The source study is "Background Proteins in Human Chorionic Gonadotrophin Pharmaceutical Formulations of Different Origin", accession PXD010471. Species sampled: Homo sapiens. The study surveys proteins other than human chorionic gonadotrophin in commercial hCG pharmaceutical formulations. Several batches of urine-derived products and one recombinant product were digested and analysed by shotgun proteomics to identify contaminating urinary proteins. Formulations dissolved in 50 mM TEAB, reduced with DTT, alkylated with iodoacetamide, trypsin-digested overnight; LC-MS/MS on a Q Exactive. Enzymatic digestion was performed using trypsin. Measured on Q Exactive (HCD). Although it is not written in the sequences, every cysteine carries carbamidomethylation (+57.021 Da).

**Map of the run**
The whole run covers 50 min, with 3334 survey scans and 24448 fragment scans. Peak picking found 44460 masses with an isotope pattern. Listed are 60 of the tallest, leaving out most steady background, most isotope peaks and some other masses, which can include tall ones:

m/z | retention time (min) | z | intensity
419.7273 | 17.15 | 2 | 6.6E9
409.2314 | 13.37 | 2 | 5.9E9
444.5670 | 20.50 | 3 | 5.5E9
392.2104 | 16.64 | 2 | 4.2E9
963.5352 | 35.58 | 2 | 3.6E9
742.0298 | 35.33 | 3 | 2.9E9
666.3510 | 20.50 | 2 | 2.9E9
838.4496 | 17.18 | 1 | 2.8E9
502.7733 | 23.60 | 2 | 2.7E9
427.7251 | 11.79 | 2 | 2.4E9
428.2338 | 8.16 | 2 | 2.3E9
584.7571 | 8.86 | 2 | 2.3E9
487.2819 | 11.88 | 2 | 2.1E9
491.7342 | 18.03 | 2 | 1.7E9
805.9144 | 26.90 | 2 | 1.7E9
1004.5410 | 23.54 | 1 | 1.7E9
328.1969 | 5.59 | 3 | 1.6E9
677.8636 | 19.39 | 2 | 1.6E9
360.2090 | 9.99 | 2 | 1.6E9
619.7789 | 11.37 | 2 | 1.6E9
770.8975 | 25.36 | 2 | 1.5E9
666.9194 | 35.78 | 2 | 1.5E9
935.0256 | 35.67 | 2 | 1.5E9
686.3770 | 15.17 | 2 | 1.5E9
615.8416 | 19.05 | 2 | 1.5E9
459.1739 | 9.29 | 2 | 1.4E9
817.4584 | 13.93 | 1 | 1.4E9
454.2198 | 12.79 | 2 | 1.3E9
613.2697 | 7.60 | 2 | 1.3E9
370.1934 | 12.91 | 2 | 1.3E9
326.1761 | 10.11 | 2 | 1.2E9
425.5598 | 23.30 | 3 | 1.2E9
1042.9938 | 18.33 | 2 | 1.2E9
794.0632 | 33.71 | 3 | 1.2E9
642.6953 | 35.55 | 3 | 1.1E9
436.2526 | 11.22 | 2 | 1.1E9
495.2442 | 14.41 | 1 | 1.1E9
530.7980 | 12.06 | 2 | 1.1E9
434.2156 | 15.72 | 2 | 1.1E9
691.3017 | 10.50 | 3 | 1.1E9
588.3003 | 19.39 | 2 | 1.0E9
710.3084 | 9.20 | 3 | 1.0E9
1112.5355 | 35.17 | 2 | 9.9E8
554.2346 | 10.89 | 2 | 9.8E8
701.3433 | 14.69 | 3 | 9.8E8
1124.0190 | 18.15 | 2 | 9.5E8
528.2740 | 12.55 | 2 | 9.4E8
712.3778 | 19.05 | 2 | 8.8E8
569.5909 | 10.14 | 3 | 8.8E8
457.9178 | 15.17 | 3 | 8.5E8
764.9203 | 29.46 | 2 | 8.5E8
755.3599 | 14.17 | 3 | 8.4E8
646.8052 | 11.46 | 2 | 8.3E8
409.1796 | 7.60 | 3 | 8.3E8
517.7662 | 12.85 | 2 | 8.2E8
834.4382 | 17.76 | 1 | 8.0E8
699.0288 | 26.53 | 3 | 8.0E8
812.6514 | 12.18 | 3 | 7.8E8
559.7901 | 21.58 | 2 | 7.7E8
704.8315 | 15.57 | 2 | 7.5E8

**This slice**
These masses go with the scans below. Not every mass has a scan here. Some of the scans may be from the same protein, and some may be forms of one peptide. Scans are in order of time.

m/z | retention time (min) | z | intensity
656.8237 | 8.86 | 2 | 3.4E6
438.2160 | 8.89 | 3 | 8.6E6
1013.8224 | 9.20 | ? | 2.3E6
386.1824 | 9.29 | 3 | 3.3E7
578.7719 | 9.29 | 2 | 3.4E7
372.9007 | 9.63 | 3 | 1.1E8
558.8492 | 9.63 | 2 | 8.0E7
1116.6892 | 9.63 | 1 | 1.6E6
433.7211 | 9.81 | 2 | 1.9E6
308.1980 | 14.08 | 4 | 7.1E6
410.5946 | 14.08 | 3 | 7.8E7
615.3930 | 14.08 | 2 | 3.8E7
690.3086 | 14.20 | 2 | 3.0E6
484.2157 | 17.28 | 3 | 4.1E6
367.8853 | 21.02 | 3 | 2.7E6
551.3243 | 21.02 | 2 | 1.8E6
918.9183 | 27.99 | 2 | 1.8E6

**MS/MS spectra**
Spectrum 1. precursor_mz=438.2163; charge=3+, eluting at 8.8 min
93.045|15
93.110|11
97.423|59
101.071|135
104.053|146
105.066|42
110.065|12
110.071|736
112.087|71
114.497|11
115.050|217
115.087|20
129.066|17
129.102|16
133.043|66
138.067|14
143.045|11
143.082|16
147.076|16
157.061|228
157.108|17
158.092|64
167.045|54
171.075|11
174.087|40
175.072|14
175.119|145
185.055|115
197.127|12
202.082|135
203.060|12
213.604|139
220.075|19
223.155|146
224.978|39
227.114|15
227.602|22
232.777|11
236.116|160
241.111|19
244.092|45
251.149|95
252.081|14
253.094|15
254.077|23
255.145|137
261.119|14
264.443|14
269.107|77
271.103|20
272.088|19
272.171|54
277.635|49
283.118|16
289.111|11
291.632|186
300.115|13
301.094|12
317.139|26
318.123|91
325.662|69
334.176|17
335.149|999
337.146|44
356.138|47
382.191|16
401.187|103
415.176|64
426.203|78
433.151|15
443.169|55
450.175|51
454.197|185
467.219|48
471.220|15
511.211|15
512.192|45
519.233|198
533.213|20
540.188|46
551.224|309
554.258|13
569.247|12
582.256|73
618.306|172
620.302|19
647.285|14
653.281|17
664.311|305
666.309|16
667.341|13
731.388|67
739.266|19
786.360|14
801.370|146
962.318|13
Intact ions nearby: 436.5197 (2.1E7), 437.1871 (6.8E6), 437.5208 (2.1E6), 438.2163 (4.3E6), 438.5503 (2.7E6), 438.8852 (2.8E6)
Fragment annotation:
imm(Q): 101.071
imm(H): 110.071
imm(R-NH3): 112.087
imm(C(cam)): 133.043
y1-H2O: 157.108
y1-NH3: 158.092
y1: 175.119
b3++: 227.602
y2-NH3: 255.145
y2: 272.171
b4-NH3++: 283.118
b4++: 291.632
b2-NH3: 300.115
b2: 317.139
y3-NH3: 415.176
a3: 426.203
b3: 454.197
y4: 519.233
a4: 554.258
b4: 582.256
y5: 618.306
y6: 731.388
Interpretation: RCHQLVSCPR (confident, 99%)

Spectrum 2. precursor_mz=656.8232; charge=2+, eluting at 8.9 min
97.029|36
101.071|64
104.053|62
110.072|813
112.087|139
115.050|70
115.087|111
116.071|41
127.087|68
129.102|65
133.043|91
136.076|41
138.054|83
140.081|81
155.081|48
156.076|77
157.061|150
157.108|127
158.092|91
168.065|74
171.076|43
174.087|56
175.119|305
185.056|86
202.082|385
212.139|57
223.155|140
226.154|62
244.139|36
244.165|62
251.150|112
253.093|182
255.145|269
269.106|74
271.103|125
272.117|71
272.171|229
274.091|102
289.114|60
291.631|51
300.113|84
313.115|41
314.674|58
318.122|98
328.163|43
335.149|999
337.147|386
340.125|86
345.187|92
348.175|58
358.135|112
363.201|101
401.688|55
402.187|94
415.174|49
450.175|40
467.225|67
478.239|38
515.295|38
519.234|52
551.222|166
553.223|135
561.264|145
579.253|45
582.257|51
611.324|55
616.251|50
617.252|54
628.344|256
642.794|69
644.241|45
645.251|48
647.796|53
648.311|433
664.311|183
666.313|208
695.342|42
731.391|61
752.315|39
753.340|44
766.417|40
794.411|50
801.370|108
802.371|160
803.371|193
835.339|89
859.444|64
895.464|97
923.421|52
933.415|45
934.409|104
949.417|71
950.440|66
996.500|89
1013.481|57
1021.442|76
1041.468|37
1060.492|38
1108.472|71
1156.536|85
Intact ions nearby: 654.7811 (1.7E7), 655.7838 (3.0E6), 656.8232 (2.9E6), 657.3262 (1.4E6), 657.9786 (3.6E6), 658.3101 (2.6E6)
The same neutral mass as scan 1, at another charge and at about the same time. Shared peaks include scan 1's b4, y1, y2, y4 and y6.
Fragment annotation:
imm(Q): 101.071
imm(H): 110.072
imm(R-NH3): 112.087
imm(C(cam)): 133.043
y1-H2O: 157.108
y1-NH3: 158.092
y1: 175.119
y2-NH3: 255.145
y2: 272.171
b2-NH3: 300.113
b5++: 348.175
y3-NH3: 415.174
y4: 519.234
b4: 582.257
prec-NH3++: 648.311
b5: 695.342
y6: 731.391
a6: 766.417
b6: 794.411
y7: 859.444
y8: 996.500
a8: 1013.481
b8: 1041.468
y9: 1156.536
Interpretation: RCHQLVSCPR (confident, 99%)

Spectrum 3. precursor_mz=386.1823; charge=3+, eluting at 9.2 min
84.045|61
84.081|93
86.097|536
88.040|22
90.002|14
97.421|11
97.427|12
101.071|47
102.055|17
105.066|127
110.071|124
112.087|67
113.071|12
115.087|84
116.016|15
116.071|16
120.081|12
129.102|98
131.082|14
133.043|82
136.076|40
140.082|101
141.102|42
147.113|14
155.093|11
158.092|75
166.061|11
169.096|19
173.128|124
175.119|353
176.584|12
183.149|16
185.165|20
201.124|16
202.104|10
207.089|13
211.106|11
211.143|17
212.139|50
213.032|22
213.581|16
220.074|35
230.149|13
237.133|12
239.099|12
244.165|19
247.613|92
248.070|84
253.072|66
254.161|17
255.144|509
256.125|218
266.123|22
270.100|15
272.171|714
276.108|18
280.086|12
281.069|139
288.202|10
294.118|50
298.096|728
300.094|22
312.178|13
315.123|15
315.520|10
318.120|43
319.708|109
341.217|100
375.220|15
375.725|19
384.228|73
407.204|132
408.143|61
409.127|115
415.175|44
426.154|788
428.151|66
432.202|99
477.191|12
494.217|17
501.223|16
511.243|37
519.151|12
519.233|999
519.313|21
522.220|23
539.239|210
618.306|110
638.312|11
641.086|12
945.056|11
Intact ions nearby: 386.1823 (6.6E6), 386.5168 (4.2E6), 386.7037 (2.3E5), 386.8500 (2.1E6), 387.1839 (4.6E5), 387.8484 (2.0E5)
Against scan 1, this peptide measures about 156.10 Da lighter. The peaks in common include scan 1's y1, y2, y4 and y5. Moved by the same mass, divided by the ion's charge: that scan's b3 to 298.096 (b2 here), b4 to 426.154 (b3 here), b4++ to 213.581 (b3++ here).
Fragment annotation:
imm(Q-NH3): 84.045
imm(L/I): 86.097
imm(Q): 101.071
imm(H): 110.071
imm(R-NH3): 112.087
a1: 133.043
y1-NH3: 158.092
y1: 175.119
b3++: 213.581
internal-SC-CO: 220.074
internal-SC: 248.070
y2-H2O: 254.161
y2-NH3: 255.144
internal-HQ: 266.123
a2: 270.100
y2: 272.171
b2-H2O: 280.086
b2: 298.096
internal-QLV: 341.217
b3-H2O: 408.143
b3-NH3: 409.127
y3-NH3: 415.175
b3: 426.154
y3: 432.202
y4-H2O: 501.223
a4: 511.243
y4: 519.233
b4: 539.239
y5: 618.306
b5: 638.312
Interpretation: CHQLVSCPR (confident, 99%)

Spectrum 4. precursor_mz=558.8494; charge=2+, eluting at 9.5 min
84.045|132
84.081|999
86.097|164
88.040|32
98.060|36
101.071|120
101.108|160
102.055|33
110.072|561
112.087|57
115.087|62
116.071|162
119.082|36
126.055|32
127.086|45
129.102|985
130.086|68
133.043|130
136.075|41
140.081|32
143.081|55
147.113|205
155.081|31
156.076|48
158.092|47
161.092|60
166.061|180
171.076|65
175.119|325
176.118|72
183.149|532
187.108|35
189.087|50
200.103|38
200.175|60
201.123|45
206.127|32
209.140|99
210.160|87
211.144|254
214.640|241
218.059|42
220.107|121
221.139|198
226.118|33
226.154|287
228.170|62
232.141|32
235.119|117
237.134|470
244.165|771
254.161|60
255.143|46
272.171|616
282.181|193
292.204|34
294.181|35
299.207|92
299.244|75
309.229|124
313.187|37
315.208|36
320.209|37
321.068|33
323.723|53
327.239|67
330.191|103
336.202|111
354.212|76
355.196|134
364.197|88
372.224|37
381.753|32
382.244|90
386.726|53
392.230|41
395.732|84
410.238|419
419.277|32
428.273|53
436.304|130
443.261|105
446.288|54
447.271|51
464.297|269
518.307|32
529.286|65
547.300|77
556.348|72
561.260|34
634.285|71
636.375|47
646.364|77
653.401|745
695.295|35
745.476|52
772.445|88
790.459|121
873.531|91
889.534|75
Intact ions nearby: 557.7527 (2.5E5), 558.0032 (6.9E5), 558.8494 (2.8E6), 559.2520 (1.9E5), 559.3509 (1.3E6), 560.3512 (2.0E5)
Fragment annotation:
imm(Q-NH3): 84.045
imm(K-NH3): 84.081
imm(L/I): 86.097
imm(Q): 101.071
a1: 101.108
imm(H): 110.072
y1-H2O: 129.102
y1-NH3: 130.086
y1: 147.113
a2: 200.175
b2-H2O: 210.160
b2-NH3: 211.144
y2-H2O: 226.154
b2: 228.170
y2: 244.165
b5-H2O++: 272.171
internal-PLA: 282.181
a3: 299.244
b3-H2O: 309.229
internal-LAQ: 313.187
b3: 327.239
internal-VVH: 336.202
y3-H2O: 354.212
y3-NH3: 355.196
y3: 372.224
y7++: 395.732
internal-PLAQ: 410.238
a4: 436.304
y4: 443.261
b4-H2O: 446.288
b4-NH3: 447.271
b4: 464.297
y5: 556.348
y6-NH3: 636.375
y6: 653.401
b7: 745.476
y7: 790.459
b8: 873.531
y8: 889.534
Interpretation: KVVHPLAQPK (confident, 99%)

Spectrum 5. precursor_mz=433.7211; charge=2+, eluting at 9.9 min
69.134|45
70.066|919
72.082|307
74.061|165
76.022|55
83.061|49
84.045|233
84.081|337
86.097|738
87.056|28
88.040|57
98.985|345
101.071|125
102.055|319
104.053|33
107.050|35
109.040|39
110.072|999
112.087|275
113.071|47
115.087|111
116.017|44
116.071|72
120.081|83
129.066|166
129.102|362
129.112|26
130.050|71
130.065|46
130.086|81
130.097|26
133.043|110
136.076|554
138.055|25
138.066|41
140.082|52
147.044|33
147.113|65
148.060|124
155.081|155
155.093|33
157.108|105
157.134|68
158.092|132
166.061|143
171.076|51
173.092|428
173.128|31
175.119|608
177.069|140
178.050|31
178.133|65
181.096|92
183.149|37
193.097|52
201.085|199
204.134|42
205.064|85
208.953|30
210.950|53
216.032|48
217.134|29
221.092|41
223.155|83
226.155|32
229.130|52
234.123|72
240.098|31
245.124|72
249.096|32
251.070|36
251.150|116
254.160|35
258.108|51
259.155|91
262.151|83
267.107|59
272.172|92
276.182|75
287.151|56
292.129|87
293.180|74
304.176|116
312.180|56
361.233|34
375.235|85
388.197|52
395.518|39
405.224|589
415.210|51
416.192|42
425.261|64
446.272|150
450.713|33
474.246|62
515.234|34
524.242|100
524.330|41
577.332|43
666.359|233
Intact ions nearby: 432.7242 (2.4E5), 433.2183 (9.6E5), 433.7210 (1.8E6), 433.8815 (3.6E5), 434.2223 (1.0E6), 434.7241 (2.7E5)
Fragment annotation:
imm(E-H2O): 84.045
imm(L/I): 86.097
imm(E): 102.055
imm(R-NH3): 112.087
imm(R): 129.112
imm(Y): 136.076
y1-H2O: 157.108
y1-NH3: 158.092
a2: 173.092
y1: 175.119
b2: 201.085
b3-H2O: 240.098
y2-NH3: 245.124
b3: 258.108
y2: 262.151
internal-GYA: 292.129
y3: 375.235
y4: 446.272
y6: 666.359
Interpretation: AEGYALSR (confident, 99%)

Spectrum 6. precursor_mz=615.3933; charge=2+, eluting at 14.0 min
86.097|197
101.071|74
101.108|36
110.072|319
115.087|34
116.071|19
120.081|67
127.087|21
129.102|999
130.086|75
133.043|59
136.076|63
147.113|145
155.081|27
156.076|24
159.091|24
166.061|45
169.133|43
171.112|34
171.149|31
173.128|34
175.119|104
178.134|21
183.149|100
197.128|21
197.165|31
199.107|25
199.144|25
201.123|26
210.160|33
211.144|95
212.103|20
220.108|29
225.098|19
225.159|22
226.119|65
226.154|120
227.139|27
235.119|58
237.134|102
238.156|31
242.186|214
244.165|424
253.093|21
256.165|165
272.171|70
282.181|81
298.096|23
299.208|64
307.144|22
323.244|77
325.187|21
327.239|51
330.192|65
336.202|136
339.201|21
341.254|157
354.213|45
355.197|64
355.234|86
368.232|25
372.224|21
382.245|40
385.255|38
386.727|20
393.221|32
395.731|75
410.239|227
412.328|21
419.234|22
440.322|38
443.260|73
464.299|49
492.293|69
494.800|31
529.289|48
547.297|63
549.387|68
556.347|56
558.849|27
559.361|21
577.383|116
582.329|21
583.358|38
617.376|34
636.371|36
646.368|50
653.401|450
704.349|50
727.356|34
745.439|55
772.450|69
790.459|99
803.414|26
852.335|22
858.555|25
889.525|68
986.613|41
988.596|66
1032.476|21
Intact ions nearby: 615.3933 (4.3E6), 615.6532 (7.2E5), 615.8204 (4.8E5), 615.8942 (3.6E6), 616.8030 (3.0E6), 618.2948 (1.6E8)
Relative to scan 4, this peptide measures about 113.09 Da heavier. The peaks in common include that scan's y2, y3, y4, y5, y6, y7, y7++ and y8. Moved by the same mass: that scan's b2 to 341.254 (b3 here), b3 to 440.322 (b4 here), b4 to 577.383 (b5 here), b7 to 858.555 (b8 here), b8 to 986.613 (b9 here).
Fragment annotation:
imm(L/I): 86.097
imm(Q): 101.071
imm(K): 101.108
imm(H): 110.072
y1-H2O: 129.102
y1-NH3: 130.086
y1: 147.113
b2-NH3: 225.159
y2-H2O: 226.154
y2-NH3: 227.139
b2: 242.186
y2: 244.165
internal-PLA: 282.181
b3-H2O: 323.244
internal-KVV: 327.239
internal-VVH: 336.202
b3: 341.254
y3-H2O: 354.213
y3-NH3: 355.197
y3: 372.224
b7-H2O++: 385.255
y7++: 395.731
internal-PLAQ: 410.239
a4: 412.328
b4: 440.322
y4: 443.260
internal-KVVH: 464.299
y9++: 494.800
a5: 549.387
y5: 556.347
y10++: 558.849
b5: 577.383
y6-NH3: 636.371
y6: 653.401
y7: 790.459
b8: 858.555
y8: 889.525
b9: 986.613
y9: 988.596
Interpretation: LKVVHPLAQPK (confident, 99%)

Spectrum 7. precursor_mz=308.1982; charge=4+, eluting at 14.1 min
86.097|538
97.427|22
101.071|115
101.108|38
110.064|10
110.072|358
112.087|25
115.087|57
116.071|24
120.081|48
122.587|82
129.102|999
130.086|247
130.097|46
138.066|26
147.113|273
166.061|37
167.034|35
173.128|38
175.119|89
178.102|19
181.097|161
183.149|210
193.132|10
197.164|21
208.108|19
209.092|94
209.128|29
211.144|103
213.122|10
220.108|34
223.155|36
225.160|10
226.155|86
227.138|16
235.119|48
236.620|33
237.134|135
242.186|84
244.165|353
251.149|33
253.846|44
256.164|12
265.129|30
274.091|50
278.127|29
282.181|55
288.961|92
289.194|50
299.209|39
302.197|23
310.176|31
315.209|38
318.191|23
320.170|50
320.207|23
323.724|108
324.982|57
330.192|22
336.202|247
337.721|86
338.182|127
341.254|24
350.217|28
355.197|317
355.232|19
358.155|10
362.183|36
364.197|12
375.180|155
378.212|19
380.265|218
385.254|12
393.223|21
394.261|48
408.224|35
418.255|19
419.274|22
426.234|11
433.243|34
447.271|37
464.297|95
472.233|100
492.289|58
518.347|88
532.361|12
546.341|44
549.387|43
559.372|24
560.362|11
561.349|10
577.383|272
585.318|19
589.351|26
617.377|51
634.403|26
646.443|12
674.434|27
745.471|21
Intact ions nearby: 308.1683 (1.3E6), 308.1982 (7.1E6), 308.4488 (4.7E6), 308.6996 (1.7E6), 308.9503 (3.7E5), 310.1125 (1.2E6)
The same neutral mass as scan 6, in a different charge state and at about the same time. Shared peaks include scan 6's b2, b3, b5, y1 and y2.
Fragment annotation:
imm(L/I): 86.097
imm(Q): 101.071
imm(K): 101.108
imm(H): 110.072
y2++: 122.587
y1-H2O: 129.102
y1-NH3: 130.086
y1: 147.113
y3-NH3++: 178.102
b5+++: 193.132
b2-NH3: 225.160
y2-H2O: 226.155
y2-NH3: 227.138
b2: 242.186
y2: 244.165
internal-PLA: 282.181
b5++: 289.194
internal-VVH: 336.202
b6++: 337.721
b3: 341.254
y3-NH3: 355.197
b7-H2O++: 385.254
b7++: 394.261
y4-NH3: 426.234
internal-VHPL: 447.271
internal-KVVH: 464.297
a5: 549.387
b5-H2O: 559.372
b5: 577.383
a6: 646.443
b6: 674.434
Interpretation: LKVVHPLAQPK (confident, 99%)

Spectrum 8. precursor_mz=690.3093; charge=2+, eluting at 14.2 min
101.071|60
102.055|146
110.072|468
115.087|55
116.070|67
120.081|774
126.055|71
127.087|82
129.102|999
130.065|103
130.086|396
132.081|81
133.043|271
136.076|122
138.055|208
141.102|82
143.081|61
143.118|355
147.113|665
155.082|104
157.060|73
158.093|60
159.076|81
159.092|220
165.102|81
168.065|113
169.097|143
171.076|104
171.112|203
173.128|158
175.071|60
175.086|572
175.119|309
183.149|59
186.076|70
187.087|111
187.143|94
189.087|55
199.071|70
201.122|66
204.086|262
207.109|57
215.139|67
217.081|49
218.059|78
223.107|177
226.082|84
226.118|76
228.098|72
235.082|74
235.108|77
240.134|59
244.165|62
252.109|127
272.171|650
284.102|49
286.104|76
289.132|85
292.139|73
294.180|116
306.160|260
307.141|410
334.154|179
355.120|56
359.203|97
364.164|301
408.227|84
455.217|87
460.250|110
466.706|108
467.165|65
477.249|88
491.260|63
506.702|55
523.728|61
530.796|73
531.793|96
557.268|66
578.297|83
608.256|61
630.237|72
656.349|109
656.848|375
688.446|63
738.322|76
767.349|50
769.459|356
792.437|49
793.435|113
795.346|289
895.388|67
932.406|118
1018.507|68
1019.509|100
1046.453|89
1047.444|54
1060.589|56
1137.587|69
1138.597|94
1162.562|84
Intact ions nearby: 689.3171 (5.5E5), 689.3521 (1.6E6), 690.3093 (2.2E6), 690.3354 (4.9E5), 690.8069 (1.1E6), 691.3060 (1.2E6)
Fragment annotation:
imm(H): 110.072
imm(F): 120.081
y1-H2O: 129.102
y1-NH3: 130.086
imm(C(cam)): 133.043
y1: 147.113
imm(W): 159.092
y2-H2O: 289.132
a2: 306.160
y2: 307.141
b2: 334.154
internal-HGC: 355.120
y3: 364.164
y8++: 466.706
y4: 477.249
y9++: 523.728
y5: 578.297
y6: 738.322
y7: 795.346
y8: 932.406
y9: 1046.453
Interpretation: FWNHGCTLGCK (confident, 99%)

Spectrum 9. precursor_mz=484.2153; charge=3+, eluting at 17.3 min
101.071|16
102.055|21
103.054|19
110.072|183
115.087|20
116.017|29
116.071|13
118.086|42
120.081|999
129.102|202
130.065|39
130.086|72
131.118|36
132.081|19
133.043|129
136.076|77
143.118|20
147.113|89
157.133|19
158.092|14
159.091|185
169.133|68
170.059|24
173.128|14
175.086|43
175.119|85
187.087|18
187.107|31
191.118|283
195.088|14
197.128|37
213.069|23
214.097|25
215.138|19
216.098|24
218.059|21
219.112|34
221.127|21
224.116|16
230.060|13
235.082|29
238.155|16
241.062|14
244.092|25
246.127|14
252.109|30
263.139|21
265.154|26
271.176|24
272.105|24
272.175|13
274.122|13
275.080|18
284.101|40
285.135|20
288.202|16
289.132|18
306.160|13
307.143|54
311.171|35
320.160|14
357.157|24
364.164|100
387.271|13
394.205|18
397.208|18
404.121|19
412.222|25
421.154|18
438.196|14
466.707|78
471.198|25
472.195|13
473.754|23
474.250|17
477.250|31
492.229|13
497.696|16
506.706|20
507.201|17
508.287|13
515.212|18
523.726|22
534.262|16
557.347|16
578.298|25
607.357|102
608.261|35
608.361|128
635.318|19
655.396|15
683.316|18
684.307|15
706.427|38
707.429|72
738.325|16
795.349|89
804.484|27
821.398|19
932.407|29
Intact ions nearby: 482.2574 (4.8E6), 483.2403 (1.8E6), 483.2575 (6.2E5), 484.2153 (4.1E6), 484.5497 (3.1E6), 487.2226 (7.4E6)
Relative to scan 8, this peptide measures about 71.02 Da heavier. The peaks in common include scan 8's y3, y4, y5, y6, y7, y8, y8++ and y9++.
Fragment annotation:
imm(H): 110.072
imm(F): 120.081
y1-H2O: 129.102
y1-NH3: 130.086
imm(C(cam)): 133.043
y1: 147.113
imm(W): 159.091
a2: 191.118
internal-HG: 195.088
internal-TL-H2O: 197.128
internal-TL: 215.138
internal-GC: 218.059
b2: 219.112
internal-NH-CO: 224.116
internal-NH: 252.109
y2-H2O: 289.132
y2: 307.143
b6++: 357.157
y3: 364.164
y8++: 466.707
y4: 477.250
y9-NH3++: 515.212
y9++: 523.726
y5: 578.298
y6: 738.325
y7: 795.349
y8: 932.407
Interpretation: AFWNHGCTLGCK (confident, 99%)

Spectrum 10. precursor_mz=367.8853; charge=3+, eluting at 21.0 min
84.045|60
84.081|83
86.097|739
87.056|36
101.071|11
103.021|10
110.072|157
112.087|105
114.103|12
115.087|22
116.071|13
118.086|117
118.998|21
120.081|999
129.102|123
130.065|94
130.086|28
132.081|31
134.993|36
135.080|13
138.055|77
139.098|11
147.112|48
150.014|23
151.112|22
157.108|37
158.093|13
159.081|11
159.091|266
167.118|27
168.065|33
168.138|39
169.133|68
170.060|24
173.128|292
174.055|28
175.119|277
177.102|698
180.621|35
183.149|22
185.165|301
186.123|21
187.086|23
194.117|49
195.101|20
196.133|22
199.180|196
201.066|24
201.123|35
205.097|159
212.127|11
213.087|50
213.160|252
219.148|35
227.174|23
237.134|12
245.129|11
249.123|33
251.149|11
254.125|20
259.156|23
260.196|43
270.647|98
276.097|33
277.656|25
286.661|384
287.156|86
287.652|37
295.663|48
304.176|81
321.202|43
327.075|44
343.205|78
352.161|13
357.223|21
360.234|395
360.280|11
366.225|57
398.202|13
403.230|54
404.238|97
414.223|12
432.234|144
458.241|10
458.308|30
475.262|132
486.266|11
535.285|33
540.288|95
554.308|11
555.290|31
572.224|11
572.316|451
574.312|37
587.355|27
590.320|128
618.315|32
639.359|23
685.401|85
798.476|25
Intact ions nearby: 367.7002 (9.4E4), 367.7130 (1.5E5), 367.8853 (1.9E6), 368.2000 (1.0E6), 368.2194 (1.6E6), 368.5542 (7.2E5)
Fragment annotation:
imm(K-NH3): 84.081
imm(L/I): 86.097
imm(R-NH3): 112.087
imm(F): 120.081
y1-H2O: 157.108
y1-NH3: 158.093
y1: 175.119
a2: 177.102
y3++: 180.621
internal-VL-CO: 185.165
internal-GK: 186.123
b2-H2O: 187.086
internal-LL-CO: 199.180
b2: 205.097
internal-PD: 213.087
internal-VL: 213.160
internal-LL: 227.174
y5-H2O++: 277.656
y5++: 286.661
y6++: 343.205
y3: 360.234
internal-PDGK: 398.202
y4: 475.262
y5-H2O: 554.308
y5-NH3: 555.290
y5: 572.316
y6: 685.401
y7: 798.476
Interpretation: GFVLLPDGKR (confident, 99%)

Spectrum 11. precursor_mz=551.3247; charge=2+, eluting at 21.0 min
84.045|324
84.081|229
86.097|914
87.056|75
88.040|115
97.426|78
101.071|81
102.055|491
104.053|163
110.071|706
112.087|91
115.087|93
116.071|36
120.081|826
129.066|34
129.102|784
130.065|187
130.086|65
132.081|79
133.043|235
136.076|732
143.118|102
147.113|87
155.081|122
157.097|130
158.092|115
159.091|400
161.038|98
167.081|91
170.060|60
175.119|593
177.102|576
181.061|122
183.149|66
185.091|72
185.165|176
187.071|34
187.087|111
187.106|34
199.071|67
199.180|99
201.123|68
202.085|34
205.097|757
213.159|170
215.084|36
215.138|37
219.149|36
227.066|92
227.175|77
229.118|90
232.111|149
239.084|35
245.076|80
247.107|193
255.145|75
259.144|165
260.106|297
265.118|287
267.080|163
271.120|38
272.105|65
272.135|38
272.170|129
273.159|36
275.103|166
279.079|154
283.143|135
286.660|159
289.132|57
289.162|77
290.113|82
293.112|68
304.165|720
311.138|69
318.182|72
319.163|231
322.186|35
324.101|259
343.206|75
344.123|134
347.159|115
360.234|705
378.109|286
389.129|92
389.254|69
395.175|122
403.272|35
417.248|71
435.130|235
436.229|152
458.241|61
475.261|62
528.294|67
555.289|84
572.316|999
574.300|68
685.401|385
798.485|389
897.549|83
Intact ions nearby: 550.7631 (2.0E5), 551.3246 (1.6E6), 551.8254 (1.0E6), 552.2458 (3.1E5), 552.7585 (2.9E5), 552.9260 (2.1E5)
Same neutral mass as scan 10, at another charge and at about the same time. Shared peaks include that scan's y1, y3, y4, y5, y5++, y6, y6++ and y7.
Fragment annotation:
imm(K-NH3): 84.081
imm(L/I): 86.097
imm(D): 88.040
imm(R-NH3): 112.087
imm(F): 120.081
y1-NH3: 158.092
y1: 175.119
a2: 177.102
internal-VL-CO: 185.165
b2-H2O: 187.087
internal-LL-CO: 199.180
b2: 205.097
internal-VL: 213.159
internal-LL: 227.175
y5++: 286.660
b3: 304.165
y6++: 343.206
y3: 360.234
a4: 389.254
b4: 417.248
y4: 475.261
y5-NH3: 555.289
y5: 572.316
y6: 685.401
y7: 798.485
y8: 897.549
Interpretation: GFVLLPDGKR (confident, 99%)

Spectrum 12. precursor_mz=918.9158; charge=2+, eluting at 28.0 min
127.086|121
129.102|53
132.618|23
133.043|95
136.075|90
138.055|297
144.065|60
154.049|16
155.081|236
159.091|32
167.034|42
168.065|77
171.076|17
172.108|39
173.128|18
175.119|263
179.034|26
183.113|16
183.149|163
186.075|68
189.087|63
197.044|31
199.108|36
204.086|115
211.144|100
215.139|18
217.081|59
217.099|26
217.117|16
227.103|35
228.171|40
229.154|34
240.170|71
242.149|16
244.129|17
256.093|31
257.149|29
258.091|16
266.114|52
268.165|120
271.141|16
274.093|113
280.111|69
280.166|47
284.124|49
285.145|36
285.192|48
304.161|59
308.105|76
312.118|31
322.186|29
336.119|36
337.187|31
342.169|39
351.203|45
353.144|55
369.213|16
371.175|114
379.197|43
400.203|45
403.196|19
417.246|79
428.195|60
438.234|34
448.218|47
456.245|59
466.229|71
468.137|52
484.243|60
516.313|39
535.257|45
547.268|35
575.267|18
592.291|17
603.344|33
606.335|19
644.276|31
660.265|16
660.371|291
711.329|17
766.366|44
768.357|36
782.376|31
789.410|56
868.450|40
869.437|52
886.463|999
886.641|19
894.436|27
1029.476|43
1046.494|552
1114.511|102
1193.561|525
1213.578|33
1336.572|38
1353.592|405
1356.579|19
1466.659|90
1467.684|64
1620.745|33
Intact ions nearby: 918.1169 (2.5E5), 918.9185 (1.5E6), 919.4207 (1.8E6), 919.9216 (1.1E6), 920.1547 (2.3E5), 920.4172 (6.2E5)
Fragment annotation:
internal-GP-CO: 127.086
imm(C(cam)): 133.043
internal-GP: 155.081
y1: 175.119
internal-PL-CO: 183.149
a2: 189.087
internal-PE-CO: 199.108
internal-PL: 211.144
b2: 217.081
internal-PE: 227.103
internal-GSV: 244.129
b3-H2O: 256.093
internal-CP: 258.091
internal-EGP-H2O: 266.114
internal-GPL: 268.165
internal-CF-CO: 280.111
internal-EGP: 284.124
y2: 304.161
internal-CF: 308.105
b4-H2O: 353.144
internal-PLC: 371.175
y3: 417.246
internal-GPLC: 428.195
a5: 456.245
b5-H2O: 466.229
internal-CFC: 468.137
b5: 484.243
y4: 516.313
y5: 603.344
b6: 644.276
y6: 660.371
y7: 789.410
y8-H2O: 868.450
y8-NH3: 869.437
y8: 886.463
y9-NH3: 1029.476
y9: 1046.494
y10: 1193.561
y11-NH3: 1336.572
y11: 1353.592
y14: 1620.745
Interpretation: SEGPLCFCPEGSVLER (confident, 99%)

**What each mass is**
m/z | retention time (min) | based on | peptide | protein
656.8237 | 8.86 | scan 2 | RCHQLVSCPR | EGF
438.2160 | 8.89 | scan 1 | RCHQLVSCPR | EGF
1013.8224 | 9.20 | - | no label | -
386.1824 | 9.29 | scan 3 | CHQLVSCPR | EGF
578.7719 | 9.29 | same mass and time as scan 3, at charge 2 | CHQLVSCPR | EGF
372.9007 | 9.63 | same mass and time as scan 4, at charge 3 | KVVHPLAQPK | EGF
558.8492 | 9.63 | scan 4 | KVVHPLAQPK | EGF
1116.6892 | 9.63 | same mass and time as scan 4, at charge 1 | KVVHPLAQPK | EGF
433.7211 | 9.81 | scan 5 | AEGYALSR | EGF
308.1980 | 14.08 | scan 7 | LKVVHPLAQPK | EGF
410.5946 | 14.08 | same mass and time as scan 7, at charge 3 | LKVVHPLAQPK | EGF
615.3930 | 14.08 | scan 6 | LKVVHPLAQPK | EGF
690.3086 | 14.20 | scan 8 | FWNHGCTLGCK | EGF
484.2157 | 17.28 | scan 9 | AFWNHGCTLGCK | EGF
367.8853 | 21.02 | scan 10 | GFVLLPDGKR | EGF
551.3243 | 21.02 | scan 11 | GFVLLPDGKR | EGF
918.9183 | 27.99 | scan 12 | SEGPLCFCPEGSVLER | EGF

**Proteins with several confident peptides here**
- Scans 1, 2, 3, 4, 5, 6, 7, 8, 9, 10, 11 and 12: 9 peptides of Pro-epidermal growth factor (EGF, P01133). These scans cover residues 295-305, 342-349, 361-372, 385-403 and 416-431 of its 1207 residues.